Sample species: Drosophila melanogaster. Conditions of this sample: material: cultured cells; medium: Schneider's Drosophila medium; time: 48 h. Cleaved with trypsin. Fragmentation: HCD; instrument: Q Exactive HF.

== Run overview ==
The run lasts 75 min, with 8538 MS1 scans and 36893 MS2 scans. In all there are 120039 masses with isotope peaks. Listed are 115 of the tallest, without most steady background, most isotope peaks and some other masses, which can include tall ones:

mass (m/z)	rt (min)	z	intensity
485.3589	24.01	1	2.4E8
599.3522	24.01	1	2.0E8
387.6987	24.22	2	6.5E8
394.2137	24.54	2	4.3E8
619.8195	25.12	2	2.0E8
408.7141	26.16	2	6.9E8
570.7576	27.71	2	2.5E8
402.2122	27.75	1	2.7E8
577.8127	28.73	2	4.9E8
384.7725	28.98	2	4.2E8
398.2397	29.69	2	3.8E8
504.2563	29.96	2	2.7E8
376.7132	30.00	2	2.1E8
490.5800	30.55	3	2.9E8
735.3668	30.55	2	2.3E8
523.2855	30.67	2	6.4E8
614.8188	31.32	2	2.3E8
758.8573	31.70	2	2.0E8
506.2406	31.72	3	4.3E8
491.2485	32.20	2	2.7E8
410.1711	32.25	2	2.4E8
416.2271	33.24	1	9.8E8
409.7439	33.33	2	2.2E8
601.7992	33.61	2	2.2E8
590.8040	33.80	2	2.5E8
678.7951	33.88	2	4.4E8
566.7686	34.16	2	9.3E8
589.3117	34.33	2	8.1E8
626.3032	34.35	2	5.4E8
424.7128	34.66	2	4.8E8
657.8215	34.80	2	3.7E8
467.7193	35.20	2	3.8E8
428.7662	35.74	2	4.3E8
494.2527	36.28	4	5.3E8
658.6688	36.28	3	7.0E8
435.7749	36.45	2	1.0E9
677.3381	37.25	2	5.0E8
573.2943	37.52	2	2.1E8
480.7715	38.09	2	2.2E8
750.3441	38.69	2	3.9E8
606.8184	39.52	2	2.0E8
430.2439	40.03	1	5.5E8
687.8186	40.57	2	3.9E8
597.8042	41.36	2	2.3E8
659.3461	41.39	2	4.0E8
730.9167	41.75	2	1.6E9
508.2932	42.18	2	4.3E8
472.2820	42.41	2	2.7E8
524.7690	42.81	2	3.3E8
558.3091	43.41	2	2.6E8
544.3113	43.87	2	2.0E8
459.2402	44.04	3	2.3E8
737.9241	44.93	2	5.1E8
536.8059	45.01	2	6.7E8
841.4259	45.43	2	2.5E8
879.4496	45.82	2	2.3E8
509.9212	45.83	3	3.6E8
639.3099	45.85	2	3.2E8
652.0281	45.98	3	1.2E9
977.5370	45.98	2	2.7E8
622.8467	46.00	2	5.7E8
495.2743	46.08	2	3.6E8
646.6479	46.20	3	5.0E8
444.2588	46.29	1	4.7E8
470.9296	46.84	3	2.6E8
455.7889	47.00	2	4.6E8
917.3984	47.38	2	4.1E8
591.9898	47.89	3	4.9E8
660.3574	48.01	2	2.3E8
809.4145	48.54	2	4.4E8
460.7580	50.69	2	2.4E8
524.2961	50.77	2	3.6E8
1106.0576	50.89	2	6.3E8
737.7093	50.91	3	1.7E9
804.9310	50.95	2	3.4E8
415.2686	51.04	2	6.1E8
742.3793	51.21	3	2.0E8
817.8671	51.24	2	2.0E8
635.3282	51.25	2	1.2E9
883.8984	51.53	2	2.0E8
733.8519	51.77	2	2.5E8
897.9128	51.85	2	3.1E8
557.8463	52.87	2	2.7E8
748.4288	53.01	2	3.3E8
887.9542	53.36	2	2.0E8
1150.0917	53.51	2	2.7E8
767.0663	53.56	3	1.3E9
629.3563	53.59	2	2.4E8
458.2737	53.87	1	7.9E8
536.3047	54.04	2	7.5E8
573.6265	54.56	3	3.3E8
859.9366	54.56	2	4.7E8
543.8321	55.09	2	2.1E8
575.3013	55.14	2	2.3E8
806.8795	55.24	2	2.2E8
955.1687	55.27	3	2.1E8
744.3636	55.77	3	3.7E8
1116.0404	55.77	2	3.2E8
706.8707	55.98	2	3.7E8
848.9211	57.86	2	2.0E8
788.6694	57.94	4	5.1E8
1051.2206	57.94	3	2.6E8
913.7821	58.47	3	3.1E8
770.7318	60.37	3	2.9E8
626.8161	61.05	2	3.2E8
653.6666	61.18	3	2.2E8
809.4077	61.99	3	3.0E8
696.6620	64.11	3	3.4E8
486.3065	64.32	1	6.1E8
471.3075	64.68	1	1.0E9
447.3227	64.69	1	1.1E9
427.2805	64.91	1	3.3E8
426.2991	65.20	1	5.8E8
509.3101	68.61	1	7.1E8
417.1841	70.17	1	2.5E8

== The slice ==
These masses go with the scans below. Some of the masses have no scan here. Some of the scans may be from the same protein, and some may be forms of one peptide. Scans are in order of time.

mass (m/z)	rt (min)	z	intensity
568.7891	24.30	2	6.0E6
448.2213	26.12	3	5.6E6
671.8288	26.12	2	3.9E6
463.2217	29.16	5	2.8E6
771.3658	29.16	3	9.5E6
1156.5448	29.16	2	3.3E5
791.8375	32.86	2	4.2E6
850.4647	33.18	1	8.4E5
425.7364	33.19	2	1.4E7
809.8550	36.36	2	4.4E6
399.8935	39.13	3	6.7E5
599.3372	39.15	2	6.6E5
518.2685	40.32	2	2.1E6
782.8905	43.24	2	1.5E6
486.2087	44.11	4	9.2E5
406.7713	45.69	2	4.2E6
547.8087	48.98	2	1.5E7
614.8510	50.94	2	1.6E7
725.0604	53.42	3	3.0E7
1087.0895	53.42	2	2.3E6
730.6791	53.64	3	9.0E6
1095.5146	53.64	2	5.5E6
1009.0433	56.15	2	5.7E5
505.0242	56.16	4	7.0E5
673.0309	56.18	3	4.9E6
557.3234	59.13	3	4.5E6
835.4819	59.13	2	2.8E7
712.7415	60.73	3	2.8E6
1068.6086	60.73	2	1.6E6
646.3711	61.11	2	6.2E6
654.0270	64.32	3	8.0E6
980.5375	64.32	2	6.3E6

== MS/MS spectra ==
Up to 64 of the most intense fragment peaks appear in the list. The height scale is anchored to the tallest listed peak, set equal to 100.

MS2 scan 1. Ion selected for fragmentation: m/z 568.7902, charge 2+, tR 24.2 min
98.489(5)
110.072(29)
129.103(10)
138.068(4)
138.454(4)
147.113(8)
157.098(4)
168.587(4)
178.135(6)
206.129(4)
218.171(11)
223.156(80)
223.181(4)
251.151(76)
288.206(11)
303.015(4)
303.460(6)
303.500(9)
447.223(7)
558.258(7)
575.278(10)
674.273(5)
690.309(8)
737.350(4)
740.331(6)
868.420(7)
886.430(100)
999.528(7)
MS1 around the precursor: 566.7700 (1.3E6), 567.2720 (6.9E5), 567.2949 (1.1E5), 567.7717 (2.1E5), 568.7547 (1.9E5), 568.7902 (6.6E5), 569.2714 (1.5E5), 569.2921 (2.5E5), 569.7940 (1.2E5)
ID: HLPVDQGQDK (very high, 99%)
Source protein: Secretory 24CD, isoform C (Sec24CD, M9PC99)
Ions assigned:
110.072 → H immonium
129.103 → y1-H2O
147.113 → y1
223.156 → a2
251.151 → b2
447.223 → y4
558.258 → y5-NH3
575.278 → y5
690.309 → y6
868.420 → y8-H2O
886.430 → y8
999.528 → y9

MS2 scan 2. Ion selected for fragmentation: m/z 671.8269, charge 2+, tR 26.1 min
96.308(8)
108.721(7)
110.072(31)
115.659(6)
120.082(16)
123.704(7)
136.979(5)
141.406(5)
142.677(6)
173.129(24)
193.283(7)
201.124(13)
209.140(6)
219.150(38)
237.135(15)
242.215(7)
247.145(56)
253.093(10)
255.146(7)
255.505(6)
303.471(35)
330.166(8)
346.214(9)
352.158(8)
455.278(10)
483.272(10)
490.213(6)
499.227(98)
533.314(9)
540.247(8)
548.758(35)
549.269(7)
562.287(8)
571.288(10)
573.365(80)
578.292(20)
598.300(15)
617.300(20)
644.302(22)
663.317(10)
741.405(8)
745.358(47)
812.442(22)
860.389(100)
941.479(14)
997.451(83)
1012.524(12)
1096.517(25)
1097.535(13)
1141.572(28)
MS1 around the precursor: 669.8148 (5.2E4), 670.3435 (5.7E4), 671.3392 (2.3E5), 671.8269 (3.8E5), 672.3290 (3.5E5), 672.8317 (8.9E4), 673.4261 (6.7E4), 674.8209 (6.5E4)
ID: FVVHDQGNSSPR (high, 90%)
Source protein: Secretory 24CD, isoform C (Sec24CD, M9PC99)
Ions assigned:
110.072 → H immonium
120.082 → F immonium
209.140 → int VH-CO
219.150 → a2
237.135 → int VH
247.145 → b2
253.093 → int HD
255.146 → y2-NH3
346.214 → b3
455.278 → a4
483.272 → b4
499.227 → y9^2
540.247 → y10-NH3^2
548.758 → y10^2
598.300 → b5
617.300 → y6
663.317 → precursor-NH3^2
745.358 → y7
860.389 → y8
997.451 → y9
1096.517 → y10

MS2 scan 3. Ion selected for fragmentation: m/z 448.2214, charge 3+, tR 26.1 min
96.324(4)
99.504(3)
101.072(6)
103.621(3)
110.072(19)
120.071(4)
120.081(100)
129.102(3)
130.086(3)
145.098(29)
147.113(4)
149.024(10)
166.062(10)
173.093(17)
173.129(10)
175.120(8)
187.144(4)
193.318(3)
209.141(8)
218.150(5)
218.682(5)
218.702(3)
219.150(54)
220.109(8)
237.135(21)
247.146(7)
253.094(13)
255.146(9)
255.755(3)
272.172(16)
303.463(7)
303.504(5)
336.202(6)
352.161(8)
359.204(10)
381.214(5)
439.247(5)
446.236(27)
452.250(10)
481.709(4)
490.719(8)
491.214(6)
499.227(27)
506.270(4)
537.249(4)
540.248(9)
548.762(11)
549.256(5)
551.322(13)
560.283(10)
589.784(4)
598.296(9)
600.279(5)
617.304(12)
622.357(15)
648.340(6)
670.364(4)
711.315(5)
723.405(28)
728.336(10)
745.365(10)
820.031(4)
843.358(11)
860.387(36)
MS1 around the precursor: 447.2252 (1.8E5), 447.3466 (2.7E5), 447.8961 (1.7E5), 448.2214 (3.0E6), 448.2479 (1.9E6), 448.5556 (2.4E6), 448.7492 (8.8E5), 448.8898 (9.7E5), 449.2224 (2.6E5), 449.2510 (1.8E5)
Same neutral mass as scan 2, at another charge and at about the same time. Recurring here: that scan's b2, b5, y6, y7, y8, y9^2 and y10^2.
ID: FVVHDQGNSSPR (very high, 99%)
Source protein: Secretory 24CD, isoform C (Sec24CD, M9PC99)
Ions assigned:
101.072 → Q immonium
110.072 → H immonium
120.081 → F immonium
175.120 → y1
209.141 → int VH-CO
219.150 → a2
237.135 → int VH
247.146 → b2
253.094 → int HD
255.146 → y2-NH3
272.172 → y2
336.202 → int VVH
352.161 → int VHD
359.204 → y3
446.236 → y4
490.719 → y9-NH3^2
499.227 → y9^2
540.248 → y10-NH3^2
548.762 → y10^2
560.283 → y5
589.784 → y11-NH3^2
598.296 → b5
600.279 → y6-NH3
617.304 → y6
728.336 → y7-NH3
745.365 → y7
843.358 → y8-NH3
860.387 → y8

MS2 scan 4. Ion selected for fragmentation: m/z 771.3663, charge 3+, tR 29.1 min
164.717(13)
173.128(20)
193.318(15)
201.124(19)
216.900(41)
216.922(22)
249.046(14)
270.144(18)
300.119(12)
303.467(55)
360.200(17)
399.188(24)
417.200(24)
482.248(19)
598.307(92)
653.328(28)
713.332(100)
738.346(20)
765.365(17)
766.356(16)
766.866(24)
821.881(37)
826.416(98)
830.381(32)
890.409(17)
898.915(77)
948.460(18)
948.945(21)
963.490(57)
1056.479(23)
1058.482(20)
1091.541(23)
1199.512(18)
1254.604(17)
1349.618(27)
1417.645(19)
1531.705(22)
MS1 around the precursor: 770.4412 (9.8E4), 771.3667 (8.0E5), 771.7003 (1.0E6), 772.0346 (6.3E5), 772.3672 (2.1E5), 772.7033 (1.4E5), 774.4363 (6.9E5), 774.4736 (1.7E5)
ID: VTSEVHQNYYQHLDHTGQR (very high, 99%)
Source protein: Secretory 24CD, isoform C (Sec24CD, M9PC99)
Ions assigned:
173.128 → a2
201.124 → b2
270.144 → b3-H2O
360.200 → y3
399.188 → b4-H2O
417.200 → b4
482.248 → y8^2
598.307 → y5
653.328 → b6
713.332 → y6
738.346 → y18^3
765.365 → precursor-H2O^3
766.356 → y12^2
821.881 → y13-NH3^2
826.416 → y7
830.381 → y13^2
890.409 → y14-NH3^2
898.915 → y14^2
948.460 → y15^2
963.490 → y8
1056.479 → y17^2
1058.482 → b9
1091.541 → y9
1254.604 → y10
1349.618 → b11
1417.645 → y11
1531.705 → y12

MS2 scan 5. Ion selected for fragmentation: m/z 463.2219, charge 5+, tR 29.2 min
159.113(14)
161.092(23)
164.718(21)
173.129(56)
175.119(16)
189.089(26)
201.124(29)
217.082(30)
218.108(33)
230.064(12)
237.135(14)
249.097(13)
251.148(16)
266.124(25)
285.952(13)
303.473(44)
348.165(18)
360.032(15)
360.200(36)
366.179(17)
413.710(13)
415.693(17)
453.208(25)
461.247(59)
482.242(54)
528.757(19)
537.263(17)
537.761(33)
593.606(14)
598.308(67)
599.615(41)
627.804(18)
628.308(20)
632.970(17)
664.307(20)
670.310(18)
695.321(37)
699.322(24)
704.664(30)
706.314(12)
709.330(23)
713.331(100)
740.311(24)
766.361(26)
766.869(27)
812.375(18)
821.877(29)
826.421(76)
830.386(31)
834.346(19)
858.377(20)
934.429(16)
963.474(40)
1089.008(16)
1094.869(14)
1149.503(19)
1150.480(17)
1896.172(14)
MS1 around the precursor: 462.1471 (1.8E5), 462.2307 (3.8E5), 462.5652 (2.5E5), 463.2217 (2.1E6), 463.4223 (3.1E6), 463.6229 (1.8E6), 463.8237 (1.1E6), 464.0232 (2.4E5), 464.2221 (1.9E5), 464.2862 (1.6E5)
Same neutral mass as scan 4, at another charge and at about the same time. Recurring here: scan 4's y3, y5, y6, y7, y8, y8^2, y12^2 and y13^2.
ID: VTSEVHQNYYQHLDHTGQR (very high, 99%)
Source protein: Secretory 24CD, isoform C (Sec24CD, M9PC99)
Ions assigned:
161.092 → int TS-CO
173.129 → a2
175.119 → y1
189.089 → int TS
201.124 → b2
217.082 → int SE
237.135 → int VH
266.124 → int HQ
348.165 → y6-H2O^2
360.200 → y3
366.179 → int EVH
413.710 → y7^2
453.208 → int SEVH
461.247 → y4
482.242 → y8^2
537.263 → y9-H2O^2
537.761 → y9-NH3^2
598.308 → y5
599.615 → y14^3
627.804 → y10^2
628.308 → y10^2 iso1
695.321 → y6-H2O
704.664 → y17^3
709.330 → y11^2
713.331 → y6
766.361 → y12^2
766.869 → y12^2 iso1
821.877 → y13-NH3^2
826.421 → y7
830.386 → y13^2
963.474 → y8

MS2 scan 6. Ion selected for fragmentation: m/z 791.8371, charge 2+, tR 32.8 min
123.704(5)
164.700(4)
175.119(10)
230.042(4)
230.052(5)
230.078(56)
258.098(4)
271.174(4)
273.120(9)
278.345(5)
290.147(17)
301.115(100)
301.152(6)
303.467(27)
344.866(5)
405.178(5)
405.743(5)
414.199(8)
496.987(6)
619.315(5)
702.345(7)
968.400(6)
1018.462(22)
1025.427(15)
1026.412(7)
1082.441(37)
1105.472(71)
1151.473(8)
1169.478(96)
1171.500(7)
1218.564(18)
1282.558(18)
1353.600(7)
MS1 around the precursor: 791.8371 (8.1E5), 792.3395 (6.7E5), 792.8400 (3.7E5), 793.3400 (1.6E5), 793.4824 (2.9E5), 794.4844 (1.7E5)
ID: NDAISGGSDM(ox)TLDDR (very high, 99%)
Source protein: Secretory 24CD, isoform C (Sec24CD, M9PC99)
Ions assigned:
175.119 → y1
230.078 → b2
273.120 → a3
290.147 → y2
301.115 → b3
405.178 → y3
414.199 → b4
702.345 → y6-CH4SO
968.400 → y8
1025.427 → y9
1082.441 → y10
1105.472 → y11-CH4SO
1151.473 → y11-H2O
1169.478 → y11
1218.564 → y12-CH4SO
1282.558 → y12
1353.600 → y13

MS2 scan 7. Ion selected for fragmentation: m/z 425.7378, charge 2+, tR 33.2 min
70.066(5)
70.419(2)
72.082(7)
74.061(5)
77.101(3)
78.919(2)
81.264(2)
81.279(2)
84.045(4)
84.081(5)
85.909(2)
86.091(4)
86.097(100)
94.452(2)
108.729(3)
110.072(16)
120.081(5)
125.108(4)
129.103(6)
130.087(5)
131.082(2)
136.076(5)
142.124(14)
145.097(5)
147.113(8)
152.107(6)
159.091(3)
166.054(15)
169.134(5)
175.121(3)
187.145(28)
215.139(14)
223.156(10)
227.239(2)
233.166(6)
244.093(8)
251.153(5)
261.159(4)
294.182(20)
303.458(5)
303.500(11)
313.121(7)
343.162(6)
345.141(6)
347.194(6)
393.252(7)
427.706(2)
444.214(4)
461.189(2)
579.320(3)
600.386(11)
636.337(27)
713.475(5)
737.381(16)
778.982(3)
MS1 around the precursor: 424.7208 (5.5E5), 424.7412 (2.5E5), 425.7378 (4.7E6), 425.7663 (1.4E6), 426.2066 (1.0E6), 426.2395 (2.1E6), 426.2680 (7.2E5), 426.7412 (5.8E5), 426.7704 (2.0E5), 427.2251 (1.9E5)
ID: LTGGEVFK (very high, 99%)
Source protein: Secretory 24CD, isoform C (Sec24CD, M9PC99)
Ions assigned:
72.082 → V immonium
74.061 → T immonium
84.045 → E-H2O immonium
84.081 → K-NH3 immonium
86.097 → L/I immonium
120.081 → F immonium
129.103 → y1-H2O
130.087 → y1-NH3
147.113 → y1
187.145 → a2
215.139 → b2
244.093 → int GGE
294.182 → y2
343.162 → int GGEV
345.141 → int TGGE
393.252 → y3
579.320 → y5
636.337 → y6
737.381 → y7

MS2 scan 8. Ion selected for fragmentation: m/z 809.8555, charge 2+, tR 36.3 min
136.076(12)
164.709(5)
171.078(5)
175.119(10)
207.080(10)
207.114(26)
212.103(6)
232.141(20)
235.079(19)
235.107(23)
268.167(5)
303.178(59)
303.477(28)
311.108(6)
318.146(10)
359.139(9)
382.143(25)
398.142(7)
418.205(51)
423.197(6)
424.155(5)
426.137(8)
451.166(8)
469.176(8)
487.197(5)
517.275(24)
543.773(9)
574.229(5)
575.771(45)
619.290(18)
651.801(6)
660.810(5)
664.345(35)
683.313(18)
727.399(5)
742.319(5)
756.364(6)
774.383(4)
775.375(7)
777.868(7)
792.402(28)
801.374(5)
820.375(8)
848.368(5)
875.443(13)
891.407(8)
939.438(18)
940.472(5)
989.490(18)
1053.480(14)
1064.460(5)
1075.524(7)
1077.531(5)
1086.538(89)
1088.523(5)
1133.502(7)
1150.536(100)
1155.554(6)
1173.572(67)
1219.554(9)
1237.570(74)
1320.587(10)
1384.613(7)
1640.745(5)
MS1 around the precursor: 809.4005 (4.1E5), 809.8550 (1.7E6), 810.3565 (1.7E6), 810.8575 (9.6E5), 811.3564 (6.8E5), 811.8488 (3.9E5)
ID: AYM(ox)SPNM(ox)QFVDAGR (very high, 99%)
Source protein: Secretory 24CD, isoform C (Sec24CD, M9PC99)
Ions assigned:
136.076 → Y immonium
175.119 → y1
207.114 → a2
212.103 → int PN
232.141 → y2
235.107 → b2
303.178 → y3
311.108 → int YM(ox)
318.146 → b3-CH4SO
359.139 → int PNM(ox)
382.143 → b3
398.142 → int YM(ox)S
418.205 → y4
451.166 → b4-H2O
469.176 → b4
487.197 → int PNM(ox)Q
517.275 → y5
543.773 → y10-CH4SO^2
575.771 → y10^2
619.290 → y11^2
664.345 → y6
775.375 → y7-NH3
792.402 → y7
875.443 → y8-CH4SO
939.438 → y8
989.490 → y9-CH4SO
1053.480 → y9
1086.538 → y10-CH4SO
1133.502 → y10-NH3
1150.536 → y10
1173.572 → y11-CH4SO
1219.554 → y11-H2O
1237.570 → y11
1384.613 → y12

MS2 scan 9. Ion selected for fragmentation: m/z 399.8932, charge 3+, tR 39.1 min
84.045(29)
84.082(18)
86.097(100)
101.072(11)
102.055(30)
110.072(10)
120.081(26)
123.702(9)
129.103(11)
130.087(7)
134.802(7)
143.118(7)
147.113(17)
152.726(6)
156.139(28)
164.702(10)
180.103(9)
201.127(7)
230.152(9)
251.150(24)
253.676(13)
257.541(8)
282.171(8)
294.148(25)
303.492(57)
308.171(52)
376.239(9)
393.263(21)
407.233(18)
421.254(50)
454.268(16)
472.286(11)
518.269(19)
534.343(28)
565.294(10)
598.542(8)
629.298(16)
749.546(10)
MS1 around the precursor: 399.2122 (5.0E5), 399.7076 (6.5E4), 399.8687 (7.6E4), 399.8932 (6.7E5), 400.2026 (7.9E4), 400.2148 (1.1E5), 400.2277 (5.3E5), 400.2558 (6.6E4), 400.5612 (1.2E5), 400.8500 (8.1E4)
ID: IHGILEQIM(ox)K (very high, 99%)
Source protein: Secretory 24CD, isoform C (Sec24CD, M9PC99)
Ions assigned:
84.045 → E-H2O immonium
84.082 → K-NH3 immonium
86.097 → L/I immonium
101.072 → Q immonium
102.055 → E immonium
110.072 → H immonium
129.103 → y1-H2O
130.087 → y1-NH3
147.113 → y1
230.152 → y2-CH4SO
251.150 → b2
294.148 → y2
308.171 → b3
393.263 → a4
407.233 → y3
421.254 → b4
518.269 → y4-NH3
534.343 → b5

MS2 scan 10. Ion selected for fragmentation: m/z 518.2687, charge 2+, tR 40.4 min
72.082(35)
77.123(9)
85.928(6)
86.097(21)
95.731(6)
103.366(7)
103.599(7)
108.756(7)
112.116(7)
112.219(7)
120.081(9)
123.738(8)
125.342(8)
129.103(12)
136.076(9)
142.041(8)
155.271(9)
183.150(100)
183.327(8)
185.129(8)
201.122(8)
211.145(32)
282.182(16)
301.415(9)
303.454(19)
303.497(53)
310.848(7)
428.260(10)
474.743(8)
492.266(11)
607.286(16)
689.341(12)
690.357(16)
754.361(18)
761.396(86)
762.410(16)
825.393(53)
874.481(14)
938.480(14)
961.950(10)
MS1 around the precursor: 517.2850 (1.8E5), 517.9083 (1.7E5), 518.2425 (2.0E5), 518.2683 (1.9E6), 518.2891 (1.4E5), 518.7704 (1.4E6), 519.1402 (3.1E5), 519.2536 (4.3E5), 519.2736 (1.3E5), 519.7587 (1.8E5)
ID: PIAFDAVM(ox)R (very high, 99%)
Source protein: Secretory 24CD, isoform C (Sec24CD, M9PC99)
Ions assigned:
72.082 → V immonium
86.097 → L/I immonium
120.081 → F immonium
183.150 → a2
185.129 → int IA
211.145 → b2
282.182 → b3
428.260 → y4-CH4SO
492.266 → y4
607.286 → y5
690.357 → y6-CH4SO
754.361 → y6
761.396 → y7-CH4SO
825.393 → y7
874.481 → y8-CH4SO
938.480 → y8

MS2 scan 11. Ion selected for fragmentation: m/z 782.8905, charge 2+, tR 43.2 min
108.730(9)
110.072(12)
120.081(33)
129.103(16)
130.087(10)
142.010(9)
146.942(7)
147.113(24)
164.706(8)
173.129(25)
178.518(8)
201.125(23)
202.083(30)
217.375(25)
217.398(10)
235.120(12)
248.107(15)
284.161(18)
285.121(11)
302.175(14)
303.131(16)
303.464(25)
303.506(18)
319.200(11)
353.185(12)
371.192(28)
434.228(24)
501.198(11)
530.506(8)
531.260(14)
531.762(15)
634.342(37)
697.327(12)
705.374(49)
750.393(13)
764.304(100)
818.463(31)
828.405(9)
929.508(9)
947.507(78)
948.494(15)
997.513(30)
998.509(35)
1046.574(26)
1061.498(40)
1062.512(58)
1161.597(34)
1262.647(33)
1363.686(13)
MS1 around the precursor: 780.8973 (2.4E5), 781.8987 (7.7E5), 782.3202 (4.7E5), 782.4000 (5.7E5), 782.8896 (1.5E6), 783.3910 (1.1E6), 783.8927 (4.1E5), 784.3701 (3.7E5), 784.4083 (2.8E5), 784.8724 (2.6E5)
ID: SNTTDVELASIDATK (very high, 99%)
Source protein: Secretory 24CD, isoform C (Sec24CD, M9PC99)
Ions assigned:
129.103 → y1-H2O
130.087 → y1-NH3
147.113 → y1
173.129 → int SI-CO
201.125 → int SI
202.083 → b2
285.121 → b3-H2O
302.175 → y3-NH3
303.131 → b3
319.200 → y3
434.228 → y4
501.198 → b5-H2O
634.342 → y6
705.374 → y7
818.463 → y8
929.508 → y9-H2O
947.507 → y9
1046.574 → y10
1161.597 → y11
1262.647 → y12
1363.686 → y13

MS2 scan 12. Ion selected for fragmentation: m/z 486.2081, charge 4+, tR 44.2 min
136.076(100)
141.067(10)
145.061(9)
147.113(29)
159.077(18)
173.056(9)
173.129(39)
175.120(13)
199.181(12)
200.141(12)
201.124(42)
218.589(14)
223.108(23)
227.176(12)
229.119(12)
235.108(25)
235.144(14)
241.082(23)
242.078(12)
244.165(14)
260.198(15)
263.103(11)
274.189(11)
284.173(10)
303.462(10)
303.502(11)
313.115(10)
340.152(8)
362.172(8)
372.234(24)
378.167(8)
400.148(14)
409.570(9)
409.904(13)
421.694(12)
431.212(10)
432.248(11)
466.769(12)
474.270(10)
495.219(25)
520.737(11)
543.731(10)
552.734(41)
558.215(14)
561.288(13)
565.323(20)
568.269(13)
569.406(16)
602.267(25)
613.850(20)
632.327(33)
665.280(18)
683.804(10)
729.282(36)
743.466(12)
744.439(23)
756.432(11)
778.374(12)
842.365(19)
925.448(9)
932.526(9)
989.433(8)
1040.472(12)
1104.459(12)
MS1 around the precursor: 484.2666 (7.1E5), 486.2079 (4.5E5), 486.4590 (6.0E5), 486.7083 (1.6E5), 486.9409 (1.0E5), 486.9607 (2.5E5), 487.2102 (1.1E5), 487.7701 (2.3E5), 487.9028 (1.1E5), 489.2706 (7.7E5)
ID: GTDGSASYVDFLC[+58.0055]HM[+15.9949]HK (high, 90%)
Source protein: Secretory 24CD, isoform C (Sec24CD, M9PC99)
Ions assigned:
136.076 → Y immonium
141.067 → b2-H2O
147.113 → y1
159.077 → b2
284.173 → y2
313.115 → b4-H2O
362.172 → int VDF
378.167 → int YVD
400.148 → b5-H2O
421.694 → y6^2
431.212 → y3
495.219 → y7^2
520.737 → y8-CH4SO^2
543.731 → y8-H2O^2
552.734 → y8^2
558.215 → b7-H2O
568.269 → y4
602.267 → y9^2
665.280 → y5-CH4SO
683.804 → y10^2
729.282 → y5
778.374 → y6-CH4SO
842.365 → y6
989.433 → y7
1040.472 → y8-CH4SO
1104.459 → y8

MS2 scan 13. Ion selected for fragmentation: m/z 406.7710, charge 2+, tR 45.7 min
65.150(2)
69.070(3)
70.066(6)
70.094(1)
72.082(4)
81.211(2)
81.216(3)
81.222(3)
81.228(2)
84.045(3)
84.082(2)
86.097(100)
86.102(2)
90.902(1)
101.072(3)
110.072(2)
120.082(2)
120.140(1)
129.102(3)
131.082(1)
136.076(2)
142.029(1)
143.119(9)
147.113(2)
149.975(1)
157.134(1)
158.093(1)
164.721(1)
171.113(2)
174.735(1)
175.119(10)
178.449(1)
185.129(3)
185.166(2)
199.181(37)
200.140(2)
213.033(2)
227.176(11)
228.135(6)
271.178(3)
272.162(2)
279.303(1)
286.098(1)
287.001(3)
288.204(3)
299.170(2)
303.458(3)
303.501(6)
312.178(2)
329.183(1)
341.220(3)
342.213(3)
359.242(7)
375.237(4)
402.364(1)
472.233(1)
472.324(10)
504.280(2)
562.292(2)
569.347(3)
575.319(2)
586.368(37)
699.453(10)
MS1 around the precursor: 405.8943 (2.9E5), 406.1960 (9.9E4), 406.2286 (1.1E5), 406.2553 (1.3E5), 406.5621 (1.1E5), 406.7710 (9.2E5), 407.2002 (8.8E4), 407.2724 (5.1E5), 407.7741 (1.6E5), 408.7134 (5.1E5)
ID: ILNLALR (very high, 99%)
Source protein: Secretory 24CD, isoform C (Sec24CD, M9PC99)
Ions assigned:
86.097 → L/I immonium
157.134 → int LA-CO
158.093 → y1-NH3
175.119 → y1
185.129 → int LA
199.181 → a2
200.140 → int LN-CO
227.176 → b2
228.135 → int LN
271.178 → y2-NH3
288.204 → y2
299.170 → int NLA
341.220 → b3
342.213 → y3-NH3
359.242 → y3
472.324 → y4
569.347 → y5-NH3
586.368 → y5
699.453 → y6

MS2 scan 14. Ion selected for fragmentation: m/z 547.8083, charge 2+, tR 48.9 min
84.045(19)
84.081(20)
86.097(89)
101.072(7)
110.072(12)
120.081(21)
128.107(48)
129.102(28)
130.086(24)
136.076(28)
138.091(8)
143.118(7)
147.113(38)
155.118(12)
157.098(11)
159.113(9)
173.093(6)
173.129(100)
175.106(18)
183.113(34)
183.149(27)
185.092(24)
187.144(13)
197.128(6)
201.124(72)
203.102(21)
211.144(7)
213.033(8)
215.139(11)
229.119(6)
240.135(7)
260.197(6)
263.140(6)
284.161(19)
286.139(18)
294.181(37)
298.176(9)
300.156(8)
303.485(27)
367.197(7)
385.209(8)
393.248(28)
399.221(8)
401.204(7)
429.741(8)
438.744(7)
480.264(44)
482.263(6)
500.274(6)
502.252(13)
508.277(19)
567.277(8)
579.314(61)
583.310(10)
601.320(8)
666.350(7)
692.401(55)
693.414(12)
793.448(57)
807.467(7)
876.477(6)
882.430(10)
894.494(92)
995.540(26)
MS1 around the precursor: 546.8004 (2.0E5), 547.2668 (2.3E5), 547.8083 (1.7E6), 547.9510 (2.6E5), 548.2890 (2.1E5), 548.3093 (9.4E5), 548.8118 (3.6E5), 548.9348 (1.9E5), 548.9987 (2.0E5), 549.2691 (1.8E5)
ID: VTTTIADVFK (very high, 99%)
Source protein: Secretory 24CD, isoform C (Sec24CD, M9PC99)
Ions assigned:
84.081 → K-NH3 immonium
86.097 → L/I immonium
120.081 → F immonium
129.102 → y1-H2O
130.086 → y1-NH3
147.113 → y1
173.129 → a2
175.106 → int TT-CO
183.113 → b2-H2O
185.092 → int TT-H2O
187.144 → int TI-CO
197.128 → int TI-H2O
201.124 → b2
203.102 → int TT
215.139 → int TI
284.161 → b3-H2O
286.139 → int ADV
294.181 → y2
300.156 → int IAD
385.209 → b4-H2O
393.248 → y3
399.221 → int IADV
401.204 → int TIAD
438.744 → y8-H2O^2
508.277 → y4
579.314 → y5
692.401 → y6
793.448 → y7
876.477 → y8-H2O
894.494 → y8
995.540 → y9

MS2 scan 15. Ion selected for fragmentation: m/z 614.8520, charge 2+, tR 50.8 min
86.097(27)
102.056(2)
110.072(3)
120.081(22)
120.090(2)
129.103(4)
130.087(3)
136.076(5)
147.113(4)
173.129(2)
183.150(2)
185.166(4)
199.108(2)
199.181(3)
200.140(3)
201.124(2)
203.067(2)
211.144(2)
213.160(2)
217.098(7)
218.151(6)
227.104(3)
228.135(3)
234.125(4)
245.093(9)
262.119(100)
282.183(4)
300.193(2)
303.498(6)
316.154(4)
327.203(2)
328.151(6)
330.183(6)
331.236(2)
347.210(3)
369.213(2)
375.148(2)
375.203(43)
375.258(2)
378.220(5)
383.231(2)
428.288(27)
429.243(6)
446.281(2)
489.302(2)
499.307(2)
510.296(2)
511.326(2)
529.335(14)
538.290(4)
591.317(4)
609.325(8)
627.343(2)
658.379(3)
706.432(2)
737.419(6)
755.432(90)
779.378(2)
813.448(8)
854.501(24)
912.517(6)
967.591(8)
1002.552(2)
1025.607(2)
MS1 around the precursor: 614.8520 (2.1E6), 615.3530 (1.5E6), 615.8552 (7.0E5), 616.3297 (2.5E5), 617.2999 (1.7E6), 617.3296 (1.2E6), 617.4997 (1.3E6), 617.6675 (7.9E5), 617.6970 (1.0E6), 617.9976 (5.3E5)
ID: FNIVPETPLAK (very high, 99%)
Source protein: Secretory 24CD, isoform C (Sec24CD, M9PC99)
Ions assigned:
86.097 → L/I immonium
102.056 → E immonium
120.081 → F immonium
129.103 → y1-H2O
130.087 → y1-NH3
147.113 → y1
183.150 → int PL-CO
185.166 → int IV-CO
199.108 → int TP
200.140 → y2-H2O
201.124 → y2-NH3
211.144 → int PL
213.160 → int IV
218.151 → y2
227.104 → int PE
228.135 → int NI
234.125 → a2
245.093 → b2-NH3
262.119 → b2
282.183 → int PLA
327.203 → int NIV
328.151 → int PET
331.236 → y3
347.210 → a3
369.213 → y7-H2O^2
375.203 → b3
378.220 → y7^2
383.231 → int TPLA
428.288 → y4
511.326 → y5-H2O
529.335 → y5
538.290 → int PETPL
609.325 → int PETPLA
658.379 → y6
737.419 → y7-H2O
755.432 → y7
854.501 → y8
967.591 → y9

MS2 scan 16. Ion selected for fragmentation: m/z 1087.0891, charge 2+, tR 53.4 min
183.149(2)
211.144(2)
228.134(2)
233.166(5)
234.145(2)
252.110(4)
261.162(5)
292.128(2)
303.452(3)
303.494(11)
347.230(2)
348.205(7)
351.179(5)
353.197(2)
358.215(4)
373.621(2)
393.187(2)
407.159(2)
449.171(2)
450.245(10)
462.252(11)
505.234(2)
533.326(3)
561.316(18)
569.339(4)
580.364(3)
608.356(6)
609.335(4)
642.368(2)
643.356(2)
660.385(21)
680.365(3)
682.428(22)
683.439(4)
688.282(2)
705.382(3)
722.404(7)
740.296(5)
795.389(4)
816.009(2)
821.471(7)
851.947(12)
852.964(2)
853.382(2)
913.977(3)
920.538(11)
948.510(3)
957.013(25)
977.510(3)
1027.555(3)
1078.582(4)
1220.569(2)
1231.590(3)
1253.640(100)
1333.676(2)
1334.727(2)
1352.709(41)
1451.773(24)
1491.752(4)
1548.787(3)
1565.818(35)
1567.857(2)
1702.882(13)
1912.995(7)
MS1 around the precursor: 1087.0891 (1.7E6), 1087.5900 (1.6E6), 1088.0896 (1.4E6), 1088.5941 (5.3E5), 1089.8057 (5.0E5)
ID: FIPIHNVVPEETDLPTPVR (very high, 99%)
Source protein: Secretory 24CD, isoform C (Sec24CD, M9PC99)
Ions assigned:
183.149 → int IP-CO
211.144 → int IP
233.166 → a2
252.110 → int HN
261.162 → b2
348.205 → int PIH
351.179 → int HNV
358.215 → b3
450.245 → int HNVV
561.316 → int PIHNV
569.339 → y5
580.364 → a5
608.356 → b5
660.385 → int PIHNVV
682.428 → y6
705.382 → b6-NH3
722.404 → b6
821.471 → b7
851.947 → y15^2
920.538 → b8
948.510 → y17-NH3^2
957.013 → y17^2
1027.555 → y9
1078.582 → precursor-NH3^2
1253.640 → y11
1352.709 → y12
1451.773 → y13
1491.752 → b13
1548.787 → y14-NH3
1565.818 → y14
1702.882 → y15
1912.995 → y17

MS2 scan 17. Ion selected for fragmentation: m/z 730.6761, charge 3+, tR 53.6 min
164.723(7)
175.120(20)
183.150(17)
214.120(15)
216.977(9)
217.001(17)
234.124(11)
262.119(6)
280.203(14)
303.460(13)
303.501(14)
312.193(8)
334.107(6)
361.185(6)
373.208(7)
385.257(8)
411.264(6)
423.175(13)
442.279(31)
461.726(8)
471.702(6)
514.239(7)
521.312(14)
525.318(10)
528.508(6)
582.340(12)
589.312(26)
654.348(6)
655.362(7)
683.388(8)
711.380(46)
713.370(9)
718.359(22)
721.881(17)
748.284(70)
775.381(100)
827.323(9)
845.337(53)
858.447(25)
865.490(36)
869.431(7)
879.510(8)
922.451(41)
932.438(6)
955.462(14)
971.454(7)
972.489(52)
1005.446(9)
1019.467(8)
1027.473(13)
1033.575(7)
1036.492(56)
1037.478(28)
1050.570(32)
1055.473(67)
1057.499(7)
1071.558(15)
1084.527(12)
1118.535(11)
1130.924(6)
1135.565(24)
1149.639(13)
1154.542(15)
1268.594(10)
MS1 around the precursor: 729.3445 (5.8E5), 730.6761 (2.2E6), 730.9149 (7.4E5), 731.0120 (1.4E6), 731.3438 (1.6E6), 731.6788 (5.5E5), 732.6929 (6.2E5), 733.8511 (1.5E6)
ID: VGEGEM(ox)EPPIVNFGEM(ox)GPIR (very high, 99%)
Source protein: Secretory 24CD, isoform C (Sec24CD, M9PC99)
Ions assigned:
175.120 → y1
214.120 → int VN
234.124 → int NF-CO
262.119 → int NF
334.107 → int GEM(ox)
385.257 → y3
442.279 → y4
461.726 → y8^2
521.312 → int PPIVN
525.318 → y5-CH4SO
589.312 → y5
711.380 → y7-CH4SO
713.370 → y13-NH3^2
718.359 → y6
721.881 → y13^2
748.284 → b7
775.381 → y7
827.323 → b8-H2O
845.337 → b8
858.447 → y8-CH4SO
922.451 → y8
972.489 → y9-CH4SO
1019.467 → y9-NH3
1036.492 → y9
1037.478 → b10-H2O
1055.473 → b10
1071.558 → y10-CH4SO
1118.535 → y10-NH3
1135.565 → y10
1154.542 → b11
1268.594 → b12

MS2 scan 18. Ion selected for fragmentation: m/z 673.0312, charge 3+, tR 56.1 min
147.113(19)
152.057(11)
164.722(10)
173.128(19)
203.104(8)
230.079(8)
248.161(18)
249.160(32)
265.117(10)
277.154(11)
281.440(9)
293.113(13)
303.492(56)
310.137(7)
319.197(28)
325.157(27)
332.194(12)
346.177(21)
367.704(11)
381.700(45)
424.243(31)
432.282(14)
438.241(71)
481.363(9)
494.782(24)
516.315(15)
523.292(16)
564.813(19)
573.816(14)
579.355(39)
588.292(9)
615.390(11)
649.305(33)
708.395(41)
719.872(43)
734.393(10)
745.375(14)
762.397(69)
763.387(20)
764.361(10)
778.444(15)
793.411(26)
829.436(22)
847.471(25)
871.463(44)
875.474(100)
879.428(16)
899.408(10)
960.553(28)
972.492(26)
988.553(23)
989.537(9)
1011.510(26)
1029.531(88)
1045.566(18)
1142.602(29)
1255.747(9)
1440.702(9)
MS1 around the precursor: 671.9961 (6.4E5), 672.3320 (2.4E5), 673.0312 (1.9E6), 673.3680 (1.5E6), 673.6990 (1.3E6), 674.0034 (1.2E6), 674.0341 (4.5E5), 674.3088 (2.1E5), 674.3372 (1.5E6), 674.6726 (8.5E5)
ID: HERPELLLGTYEFLATK (very high, 99%)
Source protein: Secretory 24CD, isoform C (Sec24CD, M9PC99)
Ions assigned:
147.113 → y1
203.104 → b3-H2O^2
248.161 → y2
265.117 → int TY
293.113 → int YE
319.197 → y3
325.157 → b5^2
381.700 → b6^2
432.282 → y4
438.241 → b7^2
494.782 → b8^2
523.292 → b9^2
564.813 → b10-H2O^2
573.816 → b10^2
579.355 → y5
649.305 → b5
708.395 → y6
719.872 → b12^2
734.393 → a6
745.375 → b6-NH3
762.397 → b6
793.411 → b13^2
871.463 → y7
875.474 → b7
972.492 → y8
988.553 → b8
1011.510 → y9-H2O
1029.531 → y9
1045.566 → b9
1142.602 → y10

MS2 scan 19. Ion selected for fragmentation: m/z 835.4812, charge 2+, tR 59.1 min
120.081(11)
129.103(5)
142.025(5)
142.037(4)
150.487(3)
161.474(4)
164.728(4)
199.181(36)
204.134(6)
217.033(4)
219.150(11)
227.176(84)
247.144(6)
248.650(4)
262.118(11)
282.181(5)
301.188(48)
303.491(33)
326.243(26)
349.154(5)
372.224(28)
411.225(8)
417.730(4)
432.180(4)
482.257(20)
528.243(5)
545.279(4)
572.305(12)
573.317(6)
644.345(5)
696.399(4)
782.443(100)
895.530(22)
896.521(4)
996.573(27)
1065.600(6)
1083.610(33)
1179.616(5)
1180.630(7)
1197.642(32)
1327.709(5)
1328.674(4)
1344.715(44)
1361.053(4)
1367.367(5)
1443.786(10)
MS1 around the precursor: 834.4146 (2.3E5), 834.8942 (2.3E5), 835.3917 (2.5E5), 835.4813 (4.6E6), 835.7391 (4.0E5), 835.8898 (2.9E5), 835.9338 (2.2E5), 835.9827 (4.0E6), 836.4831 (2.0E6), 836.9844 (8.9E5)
ID: LLVFNSTLPIAEAPGK (very high, 99%)
Source protein: Secretory 24CD, isoform C (Sec24CD, M9PC99)
Ions assigned:
120.081 → F immonium
129.103 → y1-H2O
199.181 → a2
204.134 → y2
219.150 → int VF-CO
227.176 → b2
247.144 → int VF
262.118 → int FN
282.181 → int PIA
301.188 → y3
326.243 → b3
349.154 → int FNS
372.224 → y4
411.225 → int PIAE
572.305 → y6
782.443 → y8
895.530 → y9
996.573 → y10
1065.600 → y11-H2O
1083.610 → y11
1180.630 → y12-NH3
1197.642 → y12
1344.715 → y13
1443.786 → y14

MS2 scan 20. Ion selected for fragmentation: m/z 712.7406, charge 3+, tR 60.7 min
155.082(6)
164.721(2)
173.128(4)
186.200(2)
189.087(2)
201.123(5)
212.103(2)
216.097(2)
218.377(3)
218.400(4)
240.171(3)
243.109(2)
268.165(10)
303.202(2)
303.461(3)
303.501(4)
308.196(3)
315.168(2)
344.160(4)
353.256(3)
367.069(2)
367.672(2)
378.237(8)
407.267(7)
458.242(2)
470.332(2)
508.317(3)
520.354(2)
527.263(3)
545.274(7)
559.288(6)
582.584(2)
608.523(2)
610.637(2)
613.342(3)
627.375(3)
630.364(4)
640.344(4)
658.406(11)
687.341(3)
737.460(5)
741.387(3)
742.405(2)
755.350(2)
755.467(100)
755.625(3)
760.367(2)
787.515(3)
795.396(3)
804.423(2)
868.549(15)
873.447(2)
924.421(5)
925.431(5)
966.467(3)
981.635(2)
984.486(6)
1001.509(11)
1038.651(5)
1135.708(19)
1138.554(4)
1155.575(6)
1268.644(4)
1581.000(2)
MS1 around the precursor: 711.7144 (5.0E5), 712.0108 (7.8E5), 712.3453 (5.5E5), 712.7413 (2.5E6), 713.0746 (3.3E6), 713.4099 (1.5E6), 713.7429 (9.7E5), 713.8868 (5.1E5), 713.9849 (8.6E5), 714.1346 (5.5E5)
ID: LSGGPFVTNQPGLLPPLVTTK (very high, 99%)
Source protein: Secretory 24CD, isoform C (Sec24CD, M9PC99)
Ions assigned:
155.082 → int GP
173.128 → a2
201.123 → b2
212.103 → int GGP
216.097 → int TN
243.109 → int NQ
268.165 → int PGL
308.196 → int LPP
315.168 → b4
344.160 → int TNQ
378.237 → y7^2
407.267 → int PPLV
508.317 → int PPLVT
559.288 → b6
640.344 → b7-H2O
737.460 → y7-H2O
741.387 → b8-H2O
755.467 → y7
868.549 → y8
873.447 → b9
981.635 → y9
984.486 → b10-NH3
1001.509 → b10
1038.651 → y10
1135.708 → y11
1138.554 → b12-NH3
1155.575 → b12

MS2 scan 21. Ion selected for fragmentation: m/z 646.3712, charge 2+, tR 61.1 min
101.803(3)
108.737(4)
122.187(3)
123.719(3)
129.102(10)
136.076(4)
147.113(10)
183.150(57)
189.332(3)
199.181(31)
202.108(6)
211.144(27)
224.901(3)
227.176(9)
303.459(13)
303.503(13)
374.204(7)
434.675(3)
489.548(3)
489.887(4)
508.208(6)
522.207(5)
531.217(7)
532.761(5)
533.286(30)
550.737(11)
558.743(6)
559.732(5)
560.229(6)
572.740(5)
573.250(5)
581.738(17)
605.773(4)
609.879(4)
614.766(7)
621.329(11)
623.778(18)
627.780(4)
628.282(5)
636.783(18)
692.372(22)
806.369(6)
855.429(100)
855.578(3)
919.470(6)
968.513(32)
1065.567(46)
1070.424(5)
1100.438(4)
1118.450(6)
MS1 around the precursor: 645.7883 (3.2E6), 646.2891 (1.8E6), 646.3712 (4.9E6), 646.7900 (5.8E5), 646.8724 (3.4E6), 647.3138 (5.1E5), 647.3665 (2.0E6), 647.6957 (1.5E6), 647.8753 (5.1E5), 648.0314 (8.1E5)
ID: LLPLYASC[+58.0055]LLK (high, 90%)
Source protein: Secretory 24CD, isoform C (Sec24CD, M9PC99)
Ions assigned:
129.102 → y1-H2O
136.076 → Y immonium
147.113 → y1
183.150 → int LP-CO
199.181 → a2
211.144 → int LP
227.176 → b2
533.286 → y9^2
621.329 → y5
692.372 → y6
855.429 → y7
919.470 → b8
968.513 → y8
1065.567 → y9

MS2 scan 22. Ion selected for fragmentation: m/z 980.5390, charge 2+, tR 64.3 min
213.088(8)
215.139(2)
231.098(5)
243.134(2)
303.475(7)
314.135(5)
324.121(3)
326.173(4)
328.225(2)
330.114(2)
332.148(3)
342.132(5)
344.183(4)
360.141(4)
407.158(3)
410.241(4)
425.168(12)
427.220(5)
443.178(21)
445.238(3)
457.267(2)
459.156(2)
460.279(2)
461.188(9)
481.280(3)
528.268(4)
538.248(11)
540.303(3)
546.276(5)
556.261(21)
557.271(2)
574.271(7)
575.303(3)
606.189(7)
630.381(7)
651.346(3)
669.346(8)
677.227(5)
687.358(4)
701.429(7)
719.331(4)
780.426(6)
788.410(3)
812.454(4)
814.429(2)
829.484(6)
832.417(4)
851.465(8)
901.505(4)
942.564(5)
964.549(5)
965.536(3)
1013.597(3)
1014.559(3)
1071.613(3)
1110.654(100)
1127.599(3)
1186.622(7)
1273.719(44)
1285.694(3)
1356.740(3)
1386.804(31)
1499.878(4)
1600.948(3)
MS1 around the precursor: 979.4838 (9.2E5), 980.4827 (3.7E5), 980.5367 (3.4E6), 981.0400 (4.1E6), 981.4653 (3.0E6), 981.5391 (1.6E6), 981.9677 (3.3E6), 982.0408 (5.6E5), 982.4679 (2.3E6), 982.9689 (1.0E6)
ID: ETETILYPAIQAGLEALK (very high, 99%)
Source protein: Secretory 24CD, isoform C (Sec24CD, M9PC99)
Ions assigned:
213.088 → b2-H2O
215.139 → int TI
231.098 → b2
243.134 → int LE
326.173 → int ETI-H2O
328.225 → int TIL
332.148 → a3
342.132 → b3-H2O
344.183 → int ETI
360.141 → b3
410.241 → int PAIQ
443.178 → b4-H2O
457.267 → int ETIL
460.279 → y4
461.188 → b4
481.280 → int PAIQA
546.276 → a5
556.261 → b5-H2O
574.271 → b5
630.381 → y6
669.346 → b6-H2O
687.358 → b6
701.429 → y7
812.454 → y8-NH3
829.484 → y8
832.417 → b7-H2O
942.564 → y9
1013.597 → y10
1110.654 → y11
1273.719 → y12
1386.804 → y13
1499.878 → y14
1600.948 → y15

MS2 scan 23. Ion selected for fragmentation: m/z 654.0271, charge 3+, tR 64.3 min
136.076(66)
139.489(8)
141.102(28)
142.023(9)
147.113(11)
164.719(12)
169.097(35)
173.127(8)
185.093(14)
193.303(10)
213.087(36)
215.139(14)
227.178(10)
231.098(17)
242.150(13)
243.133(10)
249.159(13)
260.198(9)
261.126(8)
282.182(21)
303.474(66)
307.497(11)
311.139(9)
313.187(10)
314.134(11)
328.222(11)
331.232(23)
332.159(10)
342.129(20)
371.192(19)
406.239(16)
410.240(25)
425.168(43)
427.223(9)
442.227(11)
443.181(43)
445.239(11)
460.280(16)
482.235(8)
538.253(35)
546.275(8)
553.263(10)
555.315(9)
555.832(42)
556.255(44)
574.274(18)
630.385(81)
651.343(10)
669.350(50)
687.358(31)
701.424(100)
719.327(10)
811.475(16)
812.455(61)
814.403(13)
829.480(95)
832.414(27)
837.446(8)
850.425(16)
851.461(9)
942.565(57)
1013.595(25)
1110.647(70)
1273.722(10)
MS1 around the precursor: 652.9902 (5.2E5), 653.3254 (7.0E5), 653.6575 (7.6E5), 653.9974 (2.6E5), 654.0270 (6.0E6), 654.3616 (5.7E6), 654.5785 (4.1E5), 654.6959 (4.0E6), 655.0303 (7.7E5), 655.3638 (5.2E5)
Same neutral mass as scan 22, in a different charge state and at about the same time. Shared peaks include scan 22's y4, y6, y7, y8, y9, y10, y11 and y12.
ID: ETETILYPAIQAGLEALK (very high, 99%)
Source protein: Secretory 24CD, isoform C (Sec24CD, M9PC99)
Ions assigned:
136.076 → Y immonium
141.102 → int PA-CO
147.113 → y1
169.097 → int PA
213.087 → b2-H2O
215.139 → int TI
227.178 → int IL
231.098 → b2
242.150 → int IQ
243.133 → int LE
260.198 → y2
261.126 → int YP
282.182 → int PAI
313.187 → int AIQ
328.222 → int TIL
331.232 → y3
332.159 → int YPA
342.129 → b3-H2O
371.192 → int AGLE
406.239 → y8-H2O^2
410.240 → int PAIQ
443.181 → b4-H2O
460.280 → y4
546.275 → a5
555.832 → y11^2
574.274 → b5
630.385 → y6
669.350 → b6-H2O
687.358 → b6
701.424 → y7
811.475 → y8-H2O
812.455 → y8-NH3
829.480 → y8
832.414 → b7-H2O
850.425 → b7
942.565 → y9
1013.595 → y10
1110.647 → y11
1273.722 → y12

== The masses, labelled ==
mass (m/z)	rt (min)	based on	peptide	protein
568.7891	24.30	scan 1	HLPVDQGQDK	Sec24CD
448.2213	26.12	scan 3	FVVHDQGNSSPR	Sec24CD
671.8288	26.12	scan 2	FVVHDQGNSSPR	Sec24CD
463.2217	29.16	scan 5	VTSEVHQNYYQHLDHTGQR	Sec24CD
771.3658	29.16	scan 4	VTSEVHQNYYQHLDHTGQR	Sec24CD
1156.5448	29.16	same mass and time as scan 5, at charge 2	VTSEVHQNYYQHLDHTGQR	Sec24CD
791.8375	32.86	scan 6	NDAISGGSDM(ox)TLDDR	Sec24CD
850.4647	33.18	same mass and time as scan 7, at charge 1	LTGGEVFK	Sec24CD
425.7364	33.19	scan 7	LTGGEVFK	Sec24CD
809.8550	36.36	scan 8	AYM(ox)SPNM(ox)QFVDAGR	Sec24CD
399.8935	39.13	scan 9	IHGILEQIM(ox)K	Sec24CD
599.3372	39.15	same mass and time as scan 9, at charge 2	IHGILEQIM(ox)K	Sec24CD
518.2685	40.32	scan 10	PIAFDAVM(ox)R	Sec24CD
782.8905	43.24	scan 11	SNTTDVELASIDATK	Sec24CD
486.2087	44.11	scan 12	GTDGSASYVDFLC[+58.0055]HM[+15.9949]HK	Sec24CD
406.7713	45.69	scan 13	ILNLALR	Sec24CD
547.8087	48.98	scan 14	VTTTIADVFK	Sec24CD
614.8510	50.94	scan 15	FNIVPETPLAK	Sec24CD
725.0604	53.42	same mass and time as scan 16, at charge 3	FIPIHNVVPEETDLPTPVR	Sec24CD
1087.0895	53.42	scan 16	FIPIHNVVPEETDLPTPVR	Sec24CD
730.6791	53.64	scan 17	VGEGEM(ox)EPPIVNFGEM(ox)GPIR	Sec24CD
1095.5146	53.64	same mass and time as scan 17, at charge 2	VGEGEM(ox)EPPIVNFGEM(ox)GPIR	Sec24CD
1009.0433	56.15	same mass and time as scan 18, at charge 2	HERPELLLGTYEFLATK	Sec24CD
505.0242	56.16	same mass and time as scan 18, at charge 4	HERPELLLGTYEFLATK	Sec24CD
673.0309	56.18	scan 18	HERPELLLGTYEFLATK	Sec24CD
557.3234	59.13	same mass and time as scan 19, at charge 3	LLVFNSTLPIAEAPGK	Sec24CD
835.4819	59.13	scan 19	LLVFNSTLPIAEAPGK	Sec24CD
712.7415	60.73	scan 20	LSGGPFVTNQPGLLPPLVTTK	Sec24CD
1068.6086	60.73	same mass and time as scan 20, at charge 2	LSGGPFVTNQPGLLPPLVTTK	Sec24CD
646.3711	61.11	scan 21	LLPLYASC[+58.0055]LLK	Sec24CD
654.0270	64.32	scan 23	ETETILYPAIQAGLEALK	Sec24CD
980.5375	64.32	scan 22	ETETILYPAIQAGLEALK	Sec24CD

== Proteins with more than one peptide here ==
- Scans 1, 2, 3, 4, 5, 6, 7, 8, 9, 10, 11, 12, 13, 14, 15, 16, 17, 18, 19, 20, 21, 22 and 23: 20 peptides of Secretory 24CD, isoform C (Sec24CD, M9PC99). These scans cover residues 440-472, 505-524, 530-543, 552-570, 574-590, 633-642, 714-731, 739-754, 815-822, 846-854, 873-887, 924-940, 1003-1028, 1051-1069, 1119-1129, 1131-1140 and 1170-1186 of its 1231 residues.